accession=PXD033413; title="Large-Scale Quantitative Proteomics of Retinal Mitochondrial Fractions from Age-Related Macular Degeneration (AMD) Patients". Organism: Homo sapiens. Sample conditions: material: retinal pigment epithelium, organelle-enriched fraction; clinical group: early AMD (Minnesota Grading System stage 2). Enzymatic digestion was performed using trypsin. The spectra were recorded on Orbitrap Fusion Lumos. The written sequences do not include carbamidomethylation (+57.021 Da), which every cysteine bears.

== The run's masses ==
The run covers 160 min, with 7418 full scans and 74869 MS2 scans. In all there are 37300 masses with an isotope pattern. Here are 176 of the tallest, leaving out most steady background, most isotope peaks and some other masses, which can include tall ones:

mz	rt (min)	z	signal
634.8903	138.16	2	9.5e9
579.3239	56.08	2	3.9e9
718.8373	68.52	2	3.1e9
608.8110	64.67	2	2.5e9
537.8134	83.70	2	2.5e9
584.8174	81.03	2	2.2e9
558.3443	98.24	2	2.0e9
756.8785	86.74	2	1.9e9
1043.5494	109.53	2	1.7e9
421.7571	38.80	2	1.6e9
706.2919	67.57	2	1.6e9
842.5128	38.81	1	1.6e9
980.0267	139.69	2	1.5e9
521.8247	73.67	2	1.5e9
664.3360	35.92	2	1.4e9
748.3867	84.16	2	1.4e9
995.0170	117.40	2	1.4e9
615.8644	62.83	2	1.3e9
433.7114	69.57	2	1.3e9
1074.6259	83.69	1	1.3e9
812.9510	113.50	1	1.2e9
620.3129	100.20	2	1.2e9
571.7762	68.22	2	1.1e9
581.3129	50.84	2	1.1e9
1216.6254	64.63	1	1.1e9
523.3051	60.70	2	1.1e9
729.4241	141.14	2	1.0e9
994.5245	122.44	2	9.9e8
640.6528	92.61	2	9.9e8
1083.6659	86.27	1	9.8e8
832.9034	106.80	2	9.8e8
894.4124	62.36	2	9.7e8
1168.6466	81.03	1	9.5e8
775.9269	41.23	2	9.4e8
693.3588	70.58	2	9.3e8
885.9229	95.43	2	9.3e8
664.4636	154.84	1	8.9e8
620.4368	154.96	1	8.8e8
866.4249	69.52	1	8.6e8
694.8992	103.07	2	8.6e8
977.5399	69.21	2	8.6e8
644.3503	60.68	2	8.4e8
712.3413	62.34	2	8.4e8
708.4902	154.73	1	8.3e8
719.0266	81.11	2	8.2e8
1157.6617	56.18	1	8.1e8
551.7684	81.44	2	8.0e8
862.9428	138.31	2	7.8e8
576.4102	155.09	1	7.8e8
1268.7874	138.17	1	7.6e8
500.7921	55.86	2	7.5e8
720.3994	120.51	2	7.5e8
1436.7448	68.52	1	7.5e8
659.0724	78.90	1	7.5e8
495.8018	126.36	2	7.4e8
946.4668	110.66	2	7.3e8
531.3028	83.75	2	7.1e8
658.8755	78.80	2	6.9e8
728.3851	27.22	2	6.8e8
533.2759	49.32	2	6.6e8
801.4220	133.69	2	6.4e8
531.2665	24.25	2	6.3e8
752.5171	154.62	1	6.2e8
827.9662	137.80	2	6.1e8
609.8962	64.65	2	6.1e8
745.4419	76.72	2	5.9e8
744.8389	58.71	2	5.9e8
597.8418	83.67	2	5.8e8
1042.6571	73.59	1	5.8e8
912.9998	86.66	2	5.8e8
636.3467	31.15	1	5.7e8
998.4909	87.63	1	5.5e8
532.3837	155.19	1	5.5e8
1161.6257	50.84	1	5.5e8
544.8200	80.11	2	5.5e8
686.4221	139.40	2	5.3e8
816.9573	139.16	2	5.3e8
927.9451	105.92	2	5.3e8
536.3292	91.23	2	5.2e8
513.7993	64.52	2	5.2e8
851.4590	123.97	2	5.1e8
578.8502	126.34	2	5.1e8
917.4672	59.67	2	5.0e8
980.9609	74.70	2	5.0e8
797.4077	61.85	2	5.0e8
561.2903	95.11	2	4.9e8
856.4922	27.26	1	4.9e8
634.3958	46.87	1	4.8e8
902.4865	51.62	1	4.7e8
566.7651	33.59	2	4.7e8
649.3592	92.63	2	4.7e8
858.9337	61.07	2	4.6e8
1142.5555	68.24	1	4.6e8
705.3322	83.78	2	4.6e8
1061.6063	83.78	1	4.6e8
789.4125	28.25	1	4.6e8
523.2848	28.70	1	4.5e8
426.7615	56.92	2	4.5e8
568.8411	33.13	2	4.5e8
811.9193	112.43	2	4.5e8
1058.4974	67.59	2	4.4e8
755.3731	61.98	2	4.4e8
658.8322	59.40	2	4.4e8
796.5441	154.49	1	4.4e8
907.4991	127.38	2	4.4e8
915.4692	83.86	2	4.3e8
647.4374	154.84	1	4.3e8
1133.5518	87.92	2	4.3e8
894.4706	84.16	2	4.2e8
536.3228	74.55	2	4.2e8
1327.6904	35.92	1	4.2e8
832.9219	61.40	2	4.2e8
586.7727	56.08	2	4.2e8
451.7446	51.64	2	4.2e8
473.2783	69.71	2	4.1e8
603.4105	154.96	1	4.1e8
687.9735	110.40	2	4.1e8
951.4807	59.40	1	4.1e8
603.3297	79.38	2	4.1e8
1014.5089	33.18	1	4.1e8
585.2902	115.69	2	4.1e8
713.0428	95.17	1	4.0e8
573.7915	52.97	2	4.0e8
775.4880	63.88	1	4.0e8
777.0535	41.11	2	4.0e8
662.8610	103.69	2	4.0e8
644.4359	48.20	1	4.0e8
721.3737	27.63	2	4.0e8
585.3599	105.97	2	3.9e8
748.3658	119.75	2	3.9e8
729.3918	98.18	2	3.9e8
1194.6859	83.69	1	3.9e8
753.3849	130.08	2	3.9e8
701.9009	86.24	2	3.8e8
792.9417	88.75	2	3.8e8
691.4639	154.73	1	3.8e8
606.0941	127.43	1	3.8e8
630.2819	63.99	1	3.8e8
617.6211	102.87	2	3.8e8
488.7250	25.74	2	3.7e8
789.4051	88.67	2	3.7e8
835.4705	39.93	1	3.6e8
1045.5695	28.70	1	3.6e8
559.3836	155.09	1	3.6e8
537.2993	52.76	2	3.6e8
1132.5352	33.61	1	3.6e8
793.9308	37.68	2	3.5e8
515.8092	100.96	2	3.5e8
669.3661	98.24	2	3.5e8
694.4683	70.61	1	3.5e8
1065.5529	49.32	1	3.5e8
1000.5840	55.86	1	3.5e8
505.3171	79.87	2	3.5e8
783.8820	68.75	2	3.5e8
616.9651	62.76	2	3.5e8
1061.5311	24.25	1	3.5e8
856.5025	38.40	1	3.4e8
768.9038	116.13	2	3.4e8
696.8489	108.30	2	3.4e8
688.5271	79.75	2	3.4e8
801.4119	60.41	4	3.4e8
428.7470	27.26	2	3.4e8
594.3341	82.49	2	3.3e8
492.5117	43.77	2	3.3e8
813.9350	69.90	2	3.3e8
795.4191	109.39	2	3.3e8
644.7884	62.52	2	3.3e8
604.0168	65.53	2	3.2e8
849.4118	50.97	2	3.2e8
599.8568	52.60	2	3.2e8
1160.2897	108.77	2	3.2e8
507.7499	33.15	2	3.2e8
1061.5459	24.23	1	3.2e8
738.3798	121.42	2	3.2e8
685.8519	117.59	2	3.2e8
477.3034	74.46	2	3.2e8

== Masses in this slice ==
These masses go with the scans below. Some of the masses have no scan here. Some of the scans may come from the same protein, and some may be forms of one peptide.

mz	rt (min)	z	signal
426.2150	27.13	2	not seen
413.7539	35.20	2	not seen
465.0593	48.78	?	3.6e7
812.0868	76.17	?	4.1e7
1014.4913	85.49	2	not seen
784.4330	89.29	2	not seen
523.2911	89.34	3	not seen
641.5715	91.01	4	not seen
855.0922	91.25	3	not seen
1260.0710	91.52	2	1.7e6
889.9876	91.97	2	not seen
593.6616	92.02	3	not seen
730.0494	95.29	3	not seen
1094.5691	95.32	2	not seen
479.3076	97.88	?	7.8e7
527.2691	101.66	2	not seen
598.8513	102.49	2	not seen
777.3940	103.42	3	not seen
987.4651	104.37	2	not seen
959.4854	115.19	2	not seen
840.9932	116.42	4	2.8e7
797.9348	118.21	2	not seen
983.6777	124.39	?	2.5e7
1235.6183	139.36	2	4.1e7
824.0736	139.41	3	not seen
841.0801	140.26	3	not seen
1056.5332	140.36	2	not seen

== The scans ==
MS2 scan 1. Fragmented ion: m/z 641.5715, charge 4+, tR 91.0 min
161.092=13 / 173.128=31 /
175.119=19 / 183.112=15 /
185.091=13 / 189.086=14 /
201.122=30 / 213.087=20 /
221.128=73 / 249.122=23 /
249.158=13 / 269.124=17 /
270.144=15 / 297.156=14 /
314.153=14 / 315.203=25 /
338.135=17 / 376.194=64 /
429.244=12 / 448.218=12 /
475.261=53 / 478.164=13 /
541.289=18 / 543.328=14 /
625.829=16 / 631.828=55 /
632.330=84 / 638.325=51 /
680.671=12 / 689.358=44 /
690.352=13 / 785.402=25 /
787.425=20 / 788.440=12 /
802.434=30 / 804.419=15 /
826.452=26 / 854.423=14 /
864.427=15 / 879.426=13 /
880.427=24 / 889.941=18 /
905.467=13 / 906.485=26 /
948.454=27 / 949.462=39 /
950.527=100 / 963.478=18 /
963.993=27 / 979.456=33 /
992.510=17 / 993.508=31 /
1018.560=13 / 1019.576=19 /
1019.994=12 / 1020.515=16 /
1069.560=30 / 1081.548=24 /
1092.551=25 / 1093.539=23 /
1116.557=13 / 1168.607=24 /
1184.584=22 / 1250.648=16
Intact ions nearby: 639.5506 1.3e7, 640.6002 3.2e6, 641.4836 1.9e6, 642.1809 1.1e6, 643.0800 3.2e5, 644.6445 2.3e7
Leading candidate: TFYIAEQVSHHPPISAFYVSNR
Assignment confidence: fairly confident
Other contenders: none
Annotation:
ion	m/z
y1	175.12
a2	221.13
b2	249.12
y3	376.19
y4	475.26
y11++	625.83
y5	638.33
y6	785.40
b15++	854.42
b16++	889.94
b17++	963.48
y18++	1019.99
y11	1250.65

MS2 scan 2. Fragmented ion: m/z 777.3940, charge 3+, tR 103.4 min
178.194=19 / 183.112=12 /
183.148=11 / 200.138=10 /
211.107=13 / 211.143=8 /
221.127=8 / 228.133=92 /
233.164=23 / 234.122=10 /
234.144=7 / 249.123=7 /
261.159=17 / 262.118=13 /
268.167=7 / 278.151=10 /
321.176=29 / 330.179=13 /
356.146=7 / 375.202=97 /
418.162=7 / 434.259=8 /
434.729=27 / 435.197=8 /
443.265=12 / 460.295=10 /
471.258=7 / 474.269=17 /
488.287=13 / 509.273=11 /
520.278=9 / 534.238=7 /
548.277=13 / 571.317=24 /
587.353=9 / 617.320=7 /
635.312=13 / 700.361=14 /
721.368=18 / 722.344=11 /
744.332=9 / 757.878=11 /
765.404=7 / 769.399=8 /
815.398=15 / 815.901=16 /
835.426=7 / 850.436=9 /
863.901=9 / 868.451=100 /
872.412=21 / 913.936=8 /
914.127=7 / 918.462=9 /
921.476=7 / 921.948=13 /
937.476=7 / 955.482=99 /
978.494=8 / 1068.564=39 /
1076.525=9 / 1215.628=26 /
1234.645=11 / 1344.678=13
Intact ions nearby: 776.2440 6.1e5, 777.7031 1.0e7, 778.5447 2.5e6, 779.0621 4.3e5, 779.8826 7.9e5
Leading candidate: INFLVNN[+0.9840]GGGQFLSPAEHISSK
Assignment confidence: fairly confident
Other contenders: none
Annotation:
ion	m/z
a2	200.14
b2-NH3	211.11
b2	228.13
int. FL-CO	233.16
int. NF-CO	234.12
y2	234.14
int. FL	261.16
int. NF	262.12
y3	321.18
b3	375.20
y4	434.26
y8++	434.73
int. PAEH	435.20
b4-NH3	471.26
int. NFLV	474.27
b4	488.29
y5	571.32
b5	587.35
int. PAEHIS	635.31
y6	700.36
y15++	757.88
y16++	815.40
y16++ isotope	815.90
y8-H2O	850.44
y17-NH3++	863.90
y8	868.45
y17++	872.41
y18++	921.95
y9-H2O	937.48
y9	955.48
y19++	978.49
y10	1068.56
y11	1215.63

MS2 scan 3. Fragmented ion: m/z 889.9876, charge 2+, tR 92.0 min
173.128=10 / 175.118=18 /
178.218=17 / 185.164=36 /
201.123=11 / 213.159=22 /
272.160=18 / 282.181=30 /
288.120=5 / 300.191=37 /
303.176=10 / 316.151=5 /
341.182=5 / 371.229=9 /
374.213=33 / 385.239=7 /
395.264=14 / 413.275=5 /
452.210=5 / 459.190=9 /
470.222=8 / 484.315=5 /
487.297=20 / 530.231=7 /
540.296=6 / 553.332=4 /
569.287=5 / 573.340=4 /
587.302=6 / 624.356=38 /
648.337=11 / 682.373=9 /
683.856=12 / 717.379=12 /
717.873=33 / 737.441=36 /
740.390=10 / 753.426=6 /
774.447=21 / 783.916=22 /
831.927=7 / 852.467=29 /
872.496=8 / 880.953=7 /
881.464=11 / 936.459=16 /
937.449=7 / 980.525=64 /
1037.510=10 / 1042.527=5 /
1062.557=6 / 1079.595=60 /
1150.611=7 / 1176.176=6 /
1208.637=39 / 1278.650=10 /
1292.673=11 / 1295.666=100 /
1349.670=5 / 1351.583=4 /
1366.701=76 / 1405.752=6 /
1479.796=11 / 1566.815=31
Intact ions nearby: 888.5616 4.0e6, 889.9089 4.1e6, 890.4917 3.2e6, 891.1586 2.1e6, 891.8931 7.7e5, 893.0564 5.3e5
Leading candidate: LVSLASEVQDLHLAQR
Assignment confidence: confident
Other contenders: none
Annotation:
ion	m/z
int. SL-CO	173.13
y1	175.12
a2	185.16
int. SL	201.12
b2	213.16
int. SLA	272.16
b3-H2O	282.18
int. ASE	288.12
b3	300.19
y2	303.18
int. SEV	316.15
int. VSLA	371.23
y3	374.21
b4-H2O	395.26
b4	413.28
b5	484.32
y4	487.30
y9++	540.30
b6-H2O	553.33
y5	624.36
y11++	648.34
b7-H2O	682.37
y12++	683.86
y6	737.44
y13++	740.39
y14++	783.92
y7	852.47
y8	980.53
b10	1042.53
y9-NH3	1062.56
y9	1079.60
y10	1208.64
y11-NH3	1278.65
b12	1292.67
y11	1295.67
y12-NH3	1349.67
y12	1366.70
b13	1405.75
y13	1479.80
y14	1566.82

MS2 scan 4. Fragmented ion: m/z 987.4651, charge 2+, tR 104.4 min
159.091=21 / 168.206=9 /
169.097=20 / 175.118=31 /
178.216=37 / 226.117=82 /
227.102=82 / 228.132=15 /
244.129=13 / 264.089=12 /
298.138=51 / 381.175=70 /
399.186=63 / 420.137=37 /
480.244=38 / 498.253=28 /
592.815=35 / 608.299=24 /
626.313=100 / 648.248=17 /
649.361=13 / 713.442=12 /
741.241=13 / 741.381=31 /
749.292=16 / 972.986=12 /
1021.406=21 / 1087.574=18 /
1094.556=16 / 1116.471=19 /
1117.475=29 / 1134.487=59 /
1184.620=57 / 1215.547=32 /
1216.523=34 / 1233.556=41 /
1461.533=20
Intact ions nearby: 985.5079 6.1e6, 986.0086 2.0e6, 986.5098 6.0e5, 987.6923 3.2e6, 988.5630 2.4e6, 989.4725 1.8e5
Leading candidate: CMQLDTTGNLVPAETVQP
Assignment confidence: fairly confident
Other contenders: none
Annotation:
ion	m/z
int. PA	169.10
y2-H2O	226.12
y2-NH3	227.10
int. NL	228.13
y2	244.13
int. PAE	298.14
int. PAET	399.19
b3	420.14
int. PAETV	498.25
y6-H2O	626.31
b5	648.25
y7	741.38
b6	749.29
b9	1021.41
b10-H2O	1116.47
b10-NH3	1117.48
b10	1134.49
b11-H2O	1215.55
b11-NH3	1216.52
b11	1233.56

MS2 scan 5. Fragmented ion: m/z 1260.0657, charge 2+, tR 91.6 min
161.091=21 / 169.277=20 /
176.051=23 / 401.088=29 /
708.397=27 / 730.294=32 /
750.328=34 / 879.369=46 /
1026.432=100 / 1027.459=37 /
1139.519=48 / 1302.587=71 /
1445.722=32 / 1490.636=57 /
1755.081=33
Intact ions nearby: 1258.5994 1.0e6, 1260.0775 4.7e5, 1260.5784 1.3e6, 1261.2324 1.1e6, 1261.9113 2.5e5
Leading candidate: VPESTGEESLSTYIFESNSEGEK
Assignment confidence: fairly confident
Other contenders: none
Annotation:
ion	m/z
y7	750.33
y8	879.37
y9	1026.43
y10	1139.52
y11	1302.59

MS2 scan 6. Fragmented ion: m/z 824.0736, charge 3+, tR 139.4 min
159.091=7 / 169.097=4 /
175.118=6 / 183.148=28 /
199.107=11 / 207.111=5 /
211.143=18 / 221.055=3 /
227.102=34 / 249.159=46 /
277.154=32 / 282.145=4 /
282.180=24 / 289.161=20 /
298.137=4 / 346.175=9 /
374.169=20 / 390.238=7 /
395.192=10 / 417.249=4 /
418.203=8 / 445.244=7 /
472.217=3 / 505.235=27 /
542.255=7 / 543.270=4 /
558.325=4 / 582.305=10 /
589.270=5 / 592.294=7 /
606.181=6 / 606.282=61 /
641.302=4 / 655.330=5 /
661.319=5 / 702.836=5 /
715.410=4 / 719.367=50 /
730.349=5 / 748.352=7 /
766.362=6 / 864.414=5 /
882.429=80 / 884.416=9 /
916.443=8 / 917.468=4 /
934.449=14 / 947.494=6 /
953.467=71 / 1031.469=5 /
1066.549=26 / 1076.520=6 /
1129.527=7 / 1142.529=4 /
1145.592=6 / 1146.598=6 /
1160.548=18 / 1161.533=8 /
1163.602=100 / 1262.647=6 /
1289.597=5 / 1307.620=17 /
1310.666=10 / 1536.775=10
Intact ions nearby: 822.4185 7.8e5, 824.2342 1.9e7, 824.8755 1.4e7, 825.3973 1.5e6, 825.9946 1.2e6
Leading candidate: YILSDSSPAPEFPLAYLTSENR
Assignment confidence: confident
Other contenders: none
Annotation:
ion	m/z
int. PA	169.10
y1	175.12
int. PL-CO	183.15
int. PE-CO	199.11
int. PL	211.14
int. PE	227.10
a2	249.16
b2	277.15
int. PLA	282.18
y2	289.16
int. APE	298.14
int. PEF	374.17
b3	390.24
int. PAPE	395.19
y3	418.20
int. PLAY	445.24
y4	505.24
int. PAPEF	542.26
int. PLAYL	558.33
y10++	582.31
b5	592.29
y5	606.28
b6-H2O	661.32
y6	719.37
b7-H2O	748.35
b7	766.36
y7-H2O	864.41
y7	882.43
b9-H2O	916.44
b9	934.45
y8	953.47
y9	1066.55
b11-H2O	1142.53
y10-H2O	1145.59
y10-H2O isotope	1146.60
b11	1160.55
y10	1163.60
b12-H2O	1289.60
b12	1307.62
y11	1310.67
y13	1536.78

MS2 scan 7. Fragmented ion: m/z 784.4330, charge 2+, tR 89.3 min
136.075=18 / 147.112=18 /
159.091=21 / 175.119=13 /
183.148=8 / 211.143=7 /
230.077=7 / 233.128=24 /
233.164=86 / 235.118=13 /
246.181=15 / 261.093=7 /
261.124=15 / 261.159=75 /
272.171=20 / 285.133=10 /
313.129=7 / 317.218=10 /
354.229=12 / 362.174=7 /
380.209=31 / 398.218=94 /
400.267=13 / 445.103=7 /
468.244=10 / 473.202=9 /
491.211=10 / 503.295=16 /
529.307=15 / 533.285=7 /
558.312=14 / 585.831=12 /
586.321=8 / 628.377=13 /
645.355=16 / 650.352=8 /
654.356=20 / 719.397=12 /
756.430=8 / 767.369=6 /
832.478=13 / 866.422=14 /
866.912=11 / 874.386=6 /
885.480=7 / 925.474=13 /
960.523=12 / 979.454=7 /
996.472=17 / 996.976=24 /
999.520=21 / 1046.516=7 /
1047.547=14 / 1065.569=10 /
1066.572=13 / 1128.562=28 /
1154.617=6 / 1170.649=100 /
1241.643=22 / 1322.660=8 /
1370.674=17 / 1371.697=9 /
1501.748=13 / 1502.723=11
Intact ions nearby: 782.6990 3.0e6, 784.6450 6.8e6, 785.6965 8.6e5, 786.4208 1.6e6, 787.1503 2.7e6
Leading candidate: LFHPLEQSIWAVK
Assignment confidence: confident
Other contenders: none
Annotation:
ion	m/z
y1	147.11
immonium W	159.09
int. PL-CO	183.15
int. PL	211.14
a2	233.16
int. HP	235.12
y2	246.18
b2	261.16
int. FH	285.13
y3	317.22
b3-H2O	380.21
b3	398.22
int. PLEQ	468.24
y4	503.30
b9++	533.29
y10++	585.83
y11-H2O++	645.36
y11++	654.36
y8	960.52
b9-H2O	1047.55
b9	1065.57
b9 isotope	1066.57
y10	1170.65

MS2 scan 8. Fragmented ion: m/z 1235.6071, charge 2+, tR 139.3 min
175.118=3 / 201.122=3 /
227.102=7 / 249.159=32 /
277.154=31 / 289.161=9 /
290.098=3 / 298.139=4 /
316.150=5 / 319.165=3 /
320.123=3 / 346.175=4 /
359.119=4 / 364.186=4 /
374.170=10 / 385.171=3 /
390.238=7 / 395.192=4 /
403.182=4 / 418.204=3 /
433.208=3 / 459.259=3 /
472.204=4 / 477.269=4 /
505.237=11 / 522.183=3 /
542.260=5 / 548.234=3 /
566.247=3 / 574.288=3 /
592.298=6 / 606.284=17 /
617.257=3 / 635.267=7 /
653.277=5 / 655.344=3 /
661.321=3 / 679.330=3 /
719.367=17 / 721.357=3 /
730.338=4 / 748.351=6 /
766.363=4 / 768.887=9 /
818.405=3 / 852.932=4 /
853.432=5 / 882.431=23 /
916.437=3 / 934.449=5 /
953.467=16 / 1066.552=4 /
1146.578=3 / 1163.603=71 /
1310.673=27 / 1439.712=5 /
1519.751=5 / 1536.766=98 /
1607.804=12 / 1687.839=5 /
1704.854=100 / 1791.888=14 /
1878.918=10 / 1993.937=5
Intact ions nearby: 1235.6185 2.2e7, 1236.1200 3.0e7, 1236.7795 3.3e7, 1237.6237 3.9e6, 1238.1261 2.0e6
Same neutral mass as scan 6, in a different charge state and at about the same time. Recurring here: that scan's y5, y6, y7, y8, y9, y10, y11 and y13.
Leading candidate: YILSDSSPAPEFPLAYLTSENR
Assignment confidence: confident
Other contenders: none
Annotation:
ion	m/z
y1	175.12
int. LS	201.12
int. PE	227.10
a2	249.16
b2	277.15
y2	289.16
int. SDS	290.10
int. APE	298.14
int. LSD	316.15
int. PEF	374.17
b3	390.24
int. PAPE	395.19
int. LSDS	403.18
y3	418.20
b4-H2O	459.26
b4	477.27
y4	505.24
int. PAPEF	542.26
b5-H2O	574.29
b5	592.30
y5	606.28
int. PEFPLA	655.34
b6-H2O	661.32
b6	679.33
y6	719.37
b7-H2O	748.35
b7	766.36
y13++	768.89
y15++	852.93
y15++ isotope	853.43
y7	882.43
b9-H2O	916.44
b9	934.45
y8	953.47
y9	1066.55
y10-NH3	1146.58
y10	1163.60
y11	1310.67
y12	1439.71
y13-NH3	1519.75
y13	1536.77
y14	1607.80
y15-NH3	1687.84
y15	1704.85
y16	1791.89
y17	1878.92
y18	1993.94

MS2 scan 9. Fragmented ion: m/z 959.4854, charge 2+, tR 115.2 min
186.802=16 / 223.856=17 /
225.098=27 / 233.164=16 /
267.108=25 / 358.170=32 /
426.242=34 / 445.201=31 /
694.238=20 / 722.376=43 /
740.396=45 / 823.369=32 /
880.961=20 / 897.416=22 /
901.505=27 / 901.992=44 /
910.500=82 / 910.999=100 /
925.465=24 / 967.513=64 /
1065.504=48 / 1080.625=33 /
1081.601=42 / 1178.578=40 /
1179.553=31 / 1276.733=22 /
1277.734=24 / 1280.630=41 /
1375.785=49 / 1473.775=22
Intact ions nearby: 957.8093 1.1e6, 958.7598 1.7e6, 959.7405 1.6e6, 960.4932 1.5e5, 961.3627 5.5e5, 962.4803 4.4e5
Leading candidate: SRLS[+79.9663]AIEIDIPVVSHTT
Assignment confidence: tentative
Other contenders: S[+79.9663]RLSAIEIDIPVVSHTT, doubtful
The fragments leave the site open.
Annotation, taking the likeliest candidate:
ion	m/z
int. SH	225.10
y3	358.17
b4-H3PO4	426.24
y4	445.20
y7-H2O	722.38
y7	740.40
p-H3PO4++	910.50
p-H3PO4++ isotope	911.00
b9-H3PO4	967.51
b9	1065.50
b10-H3PO4	1080.63
y10	1081.60
b10	1178.58
b12-H3PO4	1276.73
b12-H3PO4 isotope	1277.73
b13-H3PO4	1375.79
b13	1473.78

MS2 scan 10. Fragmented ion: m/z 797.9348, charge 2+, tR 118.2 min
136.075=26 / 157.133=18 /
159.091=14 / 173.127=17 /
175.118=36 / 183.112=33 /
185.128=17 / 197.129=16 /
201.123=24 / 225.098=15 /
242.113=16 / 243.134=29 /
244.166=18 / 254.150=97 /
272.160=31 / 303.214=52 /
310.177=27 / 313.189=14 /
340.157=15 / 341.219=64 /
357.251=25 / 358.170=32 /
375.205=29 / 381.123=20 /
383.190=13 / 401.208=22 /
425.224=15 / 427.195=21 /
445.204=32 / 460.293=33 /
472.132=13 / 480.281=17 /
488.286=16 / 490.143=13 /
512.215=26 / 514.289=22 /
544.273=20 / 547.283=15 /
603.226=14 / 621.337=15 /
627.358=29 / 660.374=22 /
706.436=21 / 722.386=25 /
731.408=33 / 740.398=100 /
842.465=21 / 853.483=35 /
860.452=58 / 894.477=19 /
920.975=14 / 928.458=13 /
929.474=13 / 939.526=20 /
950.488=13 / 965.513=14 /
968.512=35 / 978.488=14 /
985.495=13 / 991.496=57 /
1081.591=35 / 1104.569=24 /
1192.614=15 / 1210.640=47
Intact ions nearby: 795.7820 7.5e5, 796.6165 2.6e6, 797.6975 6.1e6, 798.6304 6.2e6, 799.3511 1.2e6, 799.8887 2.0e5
Leading candidate: LSAIEIDIPVVSHTT
Assignment confidence: confident
Other contenders: none
Annotation:
ion	m/z
a2	173.13
b2-H2O	183.11
b2	201.12
a3	244.17
b3-H2O	254.15
b3	272.16
y3-H2O	340.16
y3	358.17
y4-H2O	427.20
y4	445.20
b5	514.29
y5	544.27
int. PVVSHT	621.34
y7-H2O	722.39
y7	740.40
y8	853.48
y9-H2O	950.49
y9	968.51
y10	1081.59
y11-H2O	1192.61
y11	1210.64

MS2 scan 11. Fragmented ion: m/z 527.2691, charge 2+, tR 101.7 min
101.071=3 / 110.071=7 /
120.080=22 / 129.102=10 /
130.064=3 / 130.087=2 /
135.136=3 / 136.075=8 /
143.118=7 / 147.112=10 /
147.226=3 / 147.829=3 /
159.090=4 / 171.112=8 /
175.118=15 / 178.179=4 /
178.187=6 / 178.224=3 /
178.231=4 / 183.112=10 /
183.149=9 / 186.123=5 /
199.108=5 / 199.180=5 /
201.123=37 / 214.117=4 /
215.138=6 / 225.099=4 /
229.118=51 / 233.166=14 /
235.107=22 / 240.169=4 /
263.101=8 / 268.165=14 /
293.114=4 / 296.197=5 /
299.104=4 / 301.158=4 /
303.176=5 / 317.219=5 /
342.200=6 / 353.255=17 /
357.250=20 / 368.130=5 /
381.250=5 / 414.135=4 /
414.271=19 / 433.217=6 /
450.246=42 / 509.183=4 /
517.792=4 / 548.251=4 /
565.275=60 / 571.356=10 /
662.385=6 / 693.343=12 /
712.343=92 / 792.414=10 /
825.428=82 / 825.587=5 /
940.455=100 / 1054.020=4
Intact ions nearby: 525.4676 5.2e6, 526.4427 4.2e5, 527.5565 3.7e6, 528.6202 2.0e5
Leading candidate: IDLFDFQR
Assignment confidence: confident
Other contenders: none
Annotation:
ion	m/z
immonium Q	101.07
immonium F	120.08
y1	175.12
a2	201.12
b2	229.12
int. FD-CO	235.11
int. FD	263.10
y2	303.18
b3	342.20
y3-NH3	433.22
y3	450.25
y4-NH3	548.25
y4	565.28
y5	712.34
y6	825.43
y7	940.46

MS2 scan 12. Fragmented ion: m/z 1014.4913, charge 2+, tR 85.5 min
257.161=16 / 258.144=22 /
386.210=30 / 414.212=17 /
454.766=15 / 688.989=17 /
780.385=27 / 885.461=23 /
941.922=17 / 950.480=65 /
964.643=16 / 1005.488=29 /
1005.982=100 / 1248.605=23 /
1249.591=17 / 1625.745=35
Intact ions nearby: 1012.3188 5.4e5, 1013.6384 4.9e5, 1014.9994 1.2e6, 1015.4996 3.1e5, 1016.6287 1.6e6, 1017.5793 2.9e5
Leading candidate: QREPGLGFSFEFTEQQK
Assignment confidence: fairly confident
Other contenders: none
Annotation:
ion	m/z
y2-H2O	257.16
y2-NH3	258.14
a3	386.21
b3	414.21
y6	780.39
b8	885.46
y16++	950.48
p-H2O++	1005.49
p-NH3++	1005.98
b11	1248.61
b14	1625.75

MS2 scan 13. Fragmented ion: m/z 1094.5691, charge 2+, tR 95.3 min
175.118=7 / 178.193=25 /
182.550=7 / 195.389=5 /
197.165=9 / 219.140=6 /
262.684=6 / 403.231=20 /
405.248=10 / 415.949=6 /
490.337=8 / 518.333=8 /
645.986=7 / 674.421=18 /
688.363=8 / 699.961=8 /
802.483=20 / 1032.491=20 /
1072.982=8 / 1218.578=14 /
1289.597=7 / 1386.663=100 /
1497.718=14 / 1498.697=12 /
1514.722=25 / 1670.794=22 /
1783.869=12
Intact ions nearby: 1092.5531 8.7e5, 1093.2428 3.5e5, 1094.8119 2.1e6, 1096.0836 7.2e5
Leading candidate: KYLLGVQPAWGSAEAVDIDR
Assignment confidence: confident
Other contenders: none
Annotation:
ion	m/z
y1	175.12
y3	403.23
b3	405.25
a4	490.34
b4	518.33
b6	674.42
y6	688.36
b7	802.48
y10	1032.49
y11	1218.58
y12	1289.60
y13	1386.66
y14	1514.72
y16	1670.79
y17	1783.87

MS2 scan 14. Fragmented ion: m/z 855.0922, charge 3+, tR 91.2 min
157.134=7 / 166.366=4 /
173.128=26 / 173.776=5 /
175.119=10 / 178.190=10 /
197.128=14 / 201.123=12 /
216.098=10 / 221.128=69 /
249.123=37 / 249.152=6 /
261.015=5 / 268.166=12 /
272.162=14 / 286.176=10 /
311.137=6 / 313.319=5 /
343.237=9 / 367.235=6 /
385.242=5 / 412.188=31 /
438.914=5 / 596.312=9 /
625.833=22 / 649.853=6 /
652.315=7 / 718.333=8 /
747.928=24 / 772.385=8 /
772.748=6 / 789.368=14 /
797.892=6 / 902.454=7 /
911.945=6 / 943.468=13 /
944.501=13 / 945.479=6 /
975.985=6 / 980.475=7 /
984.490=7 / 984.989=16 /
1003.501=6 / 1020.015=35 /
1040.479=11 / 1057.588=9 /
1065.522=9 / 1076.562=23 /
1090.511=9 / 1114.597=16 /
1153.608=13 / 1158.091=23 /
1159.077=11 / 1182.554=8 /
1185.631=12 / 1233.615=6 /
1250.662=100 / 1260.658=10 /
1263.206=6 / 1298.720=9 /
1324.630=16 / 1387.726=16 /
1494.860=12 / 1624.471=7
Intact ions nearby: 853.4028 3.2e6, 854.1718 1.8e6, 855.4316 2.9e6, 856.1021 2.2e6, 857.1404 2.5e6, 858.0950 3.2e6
The same neutral mass as scan 1, at another charge and at about the same time. Shared peaks include that scan's b2, y1, y11, y11++ and y18++.
Leading candidate: TFYIAEQVSHHPPISAFYVSNR
Assignment confidence: fairly confident
Other contenders: none
Annotation:
ion	m/z
int. IS-CO	173.13
y1	175.12
int. IS	201.12
a2	221.13
b2	249.12
int. ISA	272.16
b3	412.19
b5	596.31
y11++	625.83
y14-NH3++	797.89
y8	943.47
y17-NH3++	975.99
y17++	984.49
y18++	1020.02
y19++	1076.56
y10	1153.61
y20++	1158.09
y11	1250.66
y12	1387.73

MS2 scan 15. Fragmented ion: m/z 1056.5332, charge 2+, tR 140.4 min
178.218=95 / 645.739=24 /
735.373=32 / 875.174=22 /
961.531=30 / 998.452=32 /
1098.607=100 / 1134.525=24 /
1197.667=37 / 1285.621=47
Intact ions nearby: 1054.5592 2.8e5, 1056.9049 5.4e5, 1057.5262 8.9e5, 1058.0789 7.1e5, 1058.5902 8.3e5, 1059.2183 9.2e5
Leading candidate: QWADDWLVHLISPNVYR
Assignment confidence: fairly confident
Other contenders: none
Annotation:
ion	m/z
y6	735.37
y8	961.53
y9	1098.61
y10	1197.67

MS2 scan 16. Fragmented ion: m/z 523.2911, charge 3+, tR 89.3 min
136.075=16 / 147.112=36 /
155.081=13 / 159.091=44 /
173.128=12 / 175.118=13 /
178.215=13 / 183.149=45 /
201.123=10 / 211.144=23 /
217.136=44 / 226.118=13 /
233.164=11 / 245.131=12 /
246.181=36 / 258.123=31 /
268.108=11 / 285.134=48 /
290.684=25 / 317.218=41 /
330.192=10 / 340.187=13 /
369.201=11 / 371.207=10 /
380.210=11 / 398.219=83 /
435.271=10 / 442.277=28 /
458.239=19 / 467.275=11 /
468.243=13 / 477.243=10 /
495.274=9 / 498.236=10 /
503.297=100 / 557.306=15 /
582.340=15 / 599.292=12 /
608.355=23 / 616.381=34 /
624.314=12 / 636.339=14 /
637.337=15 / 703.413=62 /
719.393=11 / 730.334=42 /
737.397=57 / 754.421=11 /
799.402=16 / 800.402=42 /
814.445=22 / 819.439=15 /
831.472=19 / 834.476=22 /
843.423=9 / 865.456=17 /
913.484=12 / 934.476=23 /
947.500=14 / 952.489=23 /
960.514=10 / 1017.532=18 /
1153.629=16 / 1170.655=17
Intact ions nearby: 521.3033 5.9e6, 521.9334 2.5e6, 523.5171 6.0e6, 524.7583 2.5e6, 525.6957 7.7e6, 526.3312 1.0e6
Same neutral mass as scan 7, in a different charge state and at about the same time. The peaks in common include scan 7's b3, y1, y2, y3, y4, y8 and y10.
Leading candidate: LFHPLEQSIWAVK
Assignment confidence: confident
Other contenders: none
Annotation:
ion	m/z
y1	147.11
immonium W	159.09
int. SI-CO	173.13
int. PL-CO	183.15
int. SI	201.12
int. PL	211.14
a2	233.16
y2	246.18
int. WA	258.12
int. FH	285.13
y3	317.22
int. PLE	340.19
b6++	369.20
int. IWA	371.21
b3-H2O	380.21
b3	398.22
int. SIWA	458.24
a4	467.28
int. PLEQ	468.24
int. HPLE	477.24
b4	495.27
y4	503.30
b5	608.36
y5	616.38
y6	703.41
b6-H2O	719.39
b6	737.40
y7-NH3	814.45
y7	831.47
b7	865.46
b8-H2O	934.48
b8	952.49
y8	960.51
y10-NH3	1153.63
y10	1170.66

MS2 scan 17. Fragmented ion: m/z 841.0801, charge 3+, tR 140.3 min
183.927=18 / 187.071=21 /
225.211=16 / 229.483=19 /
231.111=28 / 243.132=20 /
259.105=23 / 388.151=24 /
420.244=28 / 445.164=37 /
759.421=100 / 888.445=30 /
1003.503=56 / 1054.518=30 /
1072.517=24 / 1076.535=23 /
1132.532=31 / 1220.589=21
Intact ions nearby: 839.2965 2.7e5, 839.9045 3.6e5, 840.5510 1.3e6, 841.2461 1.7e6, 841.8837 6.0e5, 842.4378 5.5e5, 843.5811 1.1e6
Leading candidate: [-17.0265]-QFEGLADKLSFGLEDEPLETATK
Assignment confidence: fairly confident
Other contenders: none
Annotation:
ion	m/z
int. EG	187.07
a2	231.11
int. LE	243.13
b2	259.11
b3	388.15
y4	420.24
b4	445.16
y7	759.42
y9	1003.50
b10-H2O	1054.52
b10	1072.52
y10	1132.53

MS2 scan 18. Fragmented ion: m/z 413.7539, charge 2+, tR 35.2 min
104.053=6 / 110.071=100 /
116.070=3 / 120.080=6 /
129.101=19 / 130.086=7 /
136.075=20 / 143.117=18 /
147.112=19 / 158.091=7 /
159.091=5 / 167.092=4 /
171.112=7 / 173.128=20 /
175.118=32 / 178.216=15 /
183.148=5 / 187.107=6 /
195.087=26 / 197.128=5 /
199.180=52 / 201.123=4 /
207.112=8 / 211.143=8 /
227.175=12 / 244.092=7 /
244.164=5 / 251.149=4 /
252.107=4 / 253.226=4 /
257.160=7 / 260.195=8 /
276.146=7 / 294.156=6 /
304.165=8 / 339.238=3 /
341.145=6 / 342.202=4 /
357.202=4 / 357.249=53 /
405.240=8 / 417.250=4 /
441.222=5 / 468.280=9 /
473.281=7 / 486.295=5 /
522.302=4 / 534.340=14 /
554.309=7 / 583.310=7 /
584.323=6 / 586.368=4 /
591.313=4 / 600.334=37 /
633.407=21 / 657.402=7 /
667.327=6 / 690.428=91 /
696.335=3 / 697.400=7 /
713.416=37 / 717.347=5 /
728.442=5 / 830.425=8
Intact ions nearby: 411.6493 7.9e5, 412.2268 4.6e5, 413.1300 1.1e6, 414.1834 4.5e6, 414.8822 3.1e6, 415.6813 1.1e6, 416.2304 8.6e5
Leading candidate: ILNEPLK
Assignment confidence: confident
Other contenders: none
Annotation:
ion	m/z
y1-H2O	129.10
y1-NH3	130.09
y1	147.11
a2	199.18
b2	227.18
y2	260.20
y3-H2O	339.24
int. NEP	341.15
y3	357.25
p-NH3++	405.24
y4-H2O	468.28
y4	486.30
y5-NH3	583.31
y5	600.33
y6	713.42
Probable second peptide in the scan: HGVFLVR/2 at m/z 414.25, with y1 175.12, b2 195.09, b3 294.16, b4 441.22, y4 534.34, b5 554.31, y5 633.41, y6 690.43

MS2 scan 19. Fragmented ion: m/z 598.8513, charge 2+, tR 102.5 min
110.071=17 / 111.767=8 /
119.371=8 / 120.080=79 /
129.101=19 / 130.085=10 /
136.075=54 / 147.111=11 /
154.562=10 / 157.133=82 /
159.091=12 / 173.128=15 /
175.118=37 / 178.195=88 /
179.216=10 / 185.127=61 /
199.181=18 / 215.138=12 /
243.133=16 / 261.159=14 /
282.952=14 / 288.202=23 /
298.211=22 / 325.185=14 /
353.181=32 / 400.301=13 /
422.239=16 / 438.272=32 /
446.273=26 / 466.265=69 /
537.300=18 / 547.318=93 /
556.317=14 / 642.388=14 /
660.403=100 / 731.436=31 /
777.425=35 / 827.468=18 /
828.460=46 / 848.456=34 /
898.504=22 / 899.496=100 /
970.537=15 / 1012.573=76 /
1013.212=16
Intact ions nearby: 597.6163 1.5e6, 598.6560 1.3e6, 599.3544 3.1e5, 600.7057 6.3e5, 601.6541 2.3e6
Leading candidate: ALLAN[-17.0265]ALTSALR
Assignment confidence: leaning
Other contenders: none
Annotation:
ion	m/z
a2	157.13
y1	175.12
b2	185.13
int. LT	215.14
y2	288.20
b3	298.21
int. LAN[-17.0265]A	353.18
a5	438.27
y4	446.27
b5	466.27
b6	537.30
y5	547.32
y6-H2O	642.39
y6	660.40
y7	731.44
y8	828.46
y9	899.50
y10	1012.57

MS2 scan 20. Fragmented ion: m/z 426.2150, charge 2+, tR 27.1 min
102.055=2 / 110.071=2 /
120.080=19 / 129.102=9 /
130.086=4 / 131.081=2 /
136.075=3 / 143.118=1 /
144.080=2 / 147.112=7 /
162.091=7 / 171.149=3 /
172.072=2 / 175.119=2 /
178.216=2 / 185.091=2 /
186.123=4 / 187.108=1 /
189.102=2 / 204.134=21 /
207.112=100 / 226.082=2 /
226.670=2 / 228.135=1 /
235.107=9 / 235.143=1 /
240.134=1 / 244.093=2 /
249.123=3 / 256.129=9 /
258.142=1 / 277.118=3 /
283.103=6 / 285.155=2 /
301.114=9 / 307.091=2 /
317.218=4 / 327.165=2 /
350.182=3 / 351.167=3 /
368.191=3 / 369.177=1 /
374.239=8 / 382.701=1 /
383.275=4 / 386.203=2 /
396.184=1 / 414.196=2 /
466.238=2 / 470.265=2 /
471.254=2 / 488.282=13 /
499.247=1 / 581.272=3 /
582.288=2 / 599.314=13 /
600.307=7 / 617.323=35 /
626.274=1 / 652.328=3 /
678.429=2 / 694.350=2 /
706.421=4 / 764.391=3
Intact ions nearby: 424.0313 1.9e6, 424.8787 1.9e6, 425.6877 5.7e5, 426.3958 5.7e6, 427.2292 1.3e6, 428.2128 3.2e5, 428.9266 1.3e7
Leading candidate: SFENGIGK
Assignment confidence: confident
Other contenders: none
Annotation:
ion	m/z
immonium E	102.06
immonium F	120.08
y1-H2O	129.10
y1-NH3	130.09
y1	147.11
int. NG	172.07
y2-H2O	186.12
y2-NH3	187.11
y2	204.13
a2	207.11
int. EN-H2O	226.08
int. GIG	228.14
b2	235.11
int. EN	244.09
int. FE-CO	249.12
int. FE	277.12
int. ENG-H2O	283.10
int. NGI	285.16
int. ENG	301.11
y3	317.22
y4	374.24
y7++	382.70
int. ENGI	414.20
y5-NH3	471.25
y5	488.28
y6-H2O	599.31
y6	617.32
y7	764.39

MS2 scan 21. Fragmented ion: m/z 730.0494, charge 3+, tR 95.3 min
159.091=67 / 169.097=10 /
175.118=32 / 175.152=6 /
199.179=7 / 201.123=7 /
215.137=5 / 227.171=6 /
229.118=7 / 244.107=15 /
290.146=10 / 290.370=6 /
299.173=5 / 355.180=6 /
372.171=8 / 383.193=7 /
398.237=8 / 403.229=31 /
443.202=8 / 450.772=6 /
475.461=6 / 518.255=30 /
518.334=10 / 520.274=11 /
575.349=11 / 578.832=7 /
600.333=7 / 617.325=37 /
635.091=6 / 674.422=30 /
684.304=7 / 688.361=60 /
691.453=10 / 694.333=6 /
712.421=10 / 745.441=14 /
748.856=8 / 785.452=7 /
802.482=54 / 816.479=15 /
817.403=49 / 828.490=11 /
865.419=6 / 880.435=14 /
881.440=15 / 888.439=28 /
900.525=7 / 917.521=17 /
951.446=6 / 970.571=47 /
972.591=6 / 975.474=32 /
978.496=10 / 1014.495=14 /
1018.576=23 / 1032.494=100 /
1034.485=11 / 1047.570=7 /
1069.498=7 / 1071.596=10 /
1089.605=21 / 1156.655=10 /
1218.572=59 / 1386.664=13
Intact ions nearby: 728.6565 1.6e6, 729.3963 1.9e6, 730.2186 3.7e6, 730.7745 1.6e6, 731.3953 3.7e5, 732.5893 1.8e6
Same neutral mass as scan 13, in a different charge state and at about the same time. Recurring here: scan 13's b6, b7, y1, y3, y6, y10, y11 and y13.
Leading candidate: KYLLGVQPAWGSAEAVDIDR
Assignment confidence: confident
Other contenders: none
Annotation:
ion	m/z
immonium W	159.09
int. PA	169.10
y1	175.12
int. DI-CO	201.12
int. DI	229.12
int. WG	244.11
y2	290.15
int. LGVQ	398.24
y3	403.23
y4	518.26
b4	518.33
b5	575.35
b10++	578.83
y5	617.33
b6	674.42
y6	688.36
y14-H2O++	748.86
b7-NH3	785.45
b7	802.48
y7	817.40
y8	888.44
b9	970.57
y9	975.47
y10	1032.49
b10	1156.66
y11	1218.57
y13	1386.66

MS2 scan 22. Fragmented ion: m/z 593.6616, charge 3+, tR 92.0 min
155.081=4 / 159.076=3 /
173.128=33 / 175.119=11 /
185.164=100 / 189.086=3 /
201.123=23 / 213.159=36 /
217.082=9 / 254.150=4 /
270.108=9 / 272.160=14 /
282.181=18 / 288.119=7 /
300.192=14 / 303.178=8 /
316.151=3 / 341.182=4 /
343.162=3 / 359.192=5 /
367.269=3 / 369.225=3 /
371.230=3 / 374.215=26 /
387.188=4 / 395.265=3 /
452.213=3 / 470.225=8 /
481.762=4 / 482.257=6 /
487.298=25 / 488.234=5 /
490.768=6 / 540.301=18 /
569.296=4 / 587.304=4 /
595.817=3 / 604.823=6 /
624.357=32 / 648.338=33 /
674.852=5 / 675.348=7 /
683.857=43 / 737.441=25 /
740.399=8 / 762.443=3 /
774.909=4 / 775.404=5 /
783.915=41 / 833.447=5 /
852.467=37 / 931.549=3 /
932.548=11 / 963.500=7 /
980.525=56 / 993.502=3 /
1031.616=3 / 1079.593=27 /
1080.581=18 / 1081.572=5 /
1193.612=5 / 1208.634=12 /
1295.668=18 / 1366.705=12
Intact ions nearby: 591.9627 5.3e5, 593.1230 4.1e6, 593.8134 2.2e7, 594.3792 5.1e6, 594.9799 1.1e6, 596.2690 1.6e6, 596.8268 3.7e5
The same neutral mass as scan 3, in a different charge state and at about the same time. Shared peaks include that scan's y9++, y10, y11, y11++, y12, y12++, y13++ and y14++.
Leading candidate: LVSLASEVQDLHLAQR
Assignment confidence: confident
Other contenders: none
Annotation:
ion	m/z
int. AS	159.08
int. SL-CO	173.13
y1	175.12
a2	185.16
int. SE-CO	189.09
int. SL	201.12
b2	213.16
int. SE	217.08
int. SLA-H2O	254.15
int. ASE-H2O	270.11
int. SLA	272.16
b3-H2O	282.18
int. ASE	288.12
b3	300.19
y2	303.18
int. SEV	316.15
int. VQD	343.16
int. SLAS	359.19
y6++	369.23
int. VSLA	371.23
y3	374.22
int. ASEV	387.19
b4-H2O	395.27
y8-H2O++	481.76
y8-NH3++	482.26
y4	487.30
y8++	490.77
y9++	540.30
y10-H2O++	595.82
y10++	604.82
y5	624.36
y11++	648.34
y12-H2O++	674.85
y12-NH3++	675.35
y12++	683.86
y6	737.44
y13++	740.40
y14-H2O++	774.91
y14-NH3++	775.40
y14++	783.92
y15++	833.45
y7	852.47
y8-NH3	963.50
y8	980.53
y9	1079.59
y10	1208.63
y11	1295.67
y12	1366.71

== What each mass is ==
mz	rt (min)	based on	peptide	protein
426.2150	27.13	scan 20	SFENGIGK	CPT2
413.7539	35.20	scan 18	ILNEPLK	MRPS2
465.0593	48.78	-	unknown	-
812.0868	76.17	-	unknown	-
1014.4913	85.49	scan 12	QREPGLGFSFEFTEQQK	ACADM
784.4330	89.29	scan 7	LFHPLEQSIWAVK	OSBPL8
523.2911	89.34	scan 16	LFHPLEQSIWAVK	OSBPL8
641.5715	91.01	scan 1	TFYIAEQVSHHPPISAFYVSNR	OSBPL8
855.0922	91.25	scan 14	TFYIAEQVSHHPPISAFYVSNR	OSBPL8
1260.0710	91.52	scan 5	VPESTGEESLSTYIFESNSEGEK	APPL2
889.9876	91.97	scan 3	LVSLASEVQDLHLAQR	MBOAT7
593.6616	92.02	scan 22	LVSLASEVQDLHLAQR	MBOAT7
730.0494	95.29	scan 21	KYLLGVQPAWGSAEAVDIDR	PMPCA
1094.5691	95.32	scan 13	KYLLGVQPAWGSAEAVDIDR	PMPCA
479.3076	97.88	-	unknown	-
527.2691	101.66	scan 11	IDLFDFQR	FBXL20
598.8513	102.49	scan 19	ALLAN[-17.0265]ALTSALR (uncertain)	TMEM33, if the peptide is right
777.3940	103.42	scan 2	INFLVNN[+0.9840]GGGQFLSPAEHISSK	PECR
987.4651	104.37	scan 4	CMQLDTTGNLVPAETVQP	MIOS
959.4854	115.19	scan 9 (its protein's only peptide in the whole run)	SRLS[+79.9663]AIEIDIPVVSHTT (site uncertain)	CLDN12 (rests on one peptide)
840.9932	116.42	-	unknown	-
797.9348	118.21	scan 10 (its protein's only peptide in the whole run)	LSAIEIDIPVVSHTT	CLDN12 (rests on one peptide)
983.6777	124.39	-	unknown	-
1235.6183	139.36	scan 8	YILSDSSPAPEFPLAYLTSENR	CPT2
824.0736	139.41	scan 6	YILSDSSPAPEFPLAYLTSENR	CPT2
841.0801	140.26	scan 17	[-17.0265]-QFEGLADKLSFGLEDEPLETATK	ERLIN2
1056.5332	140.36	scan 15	QWADDWLVHLISPNVYR	PTGES2

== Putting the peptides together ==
- Scans 1, 7, 14 and 16: 2 peptides of Oxysterol-binding protein-related protein 8 (OSBPL8, Q9BZF1). These scans cover residues 212-224 and 505-526 of its 889 residues.
- Scans 6, 8 and 20: 2 peptides of Carnitine O-palmitoyltransferase 2, mitochondrial (CPT2, P23786). These scans cover residues 86-93 and 275-296 of its 658 residues.
- Scans 9 and 10: 2 peptides of Claudin-12 (CLDN12, P56749). These scans cover residues 228-244 of its 244 residues.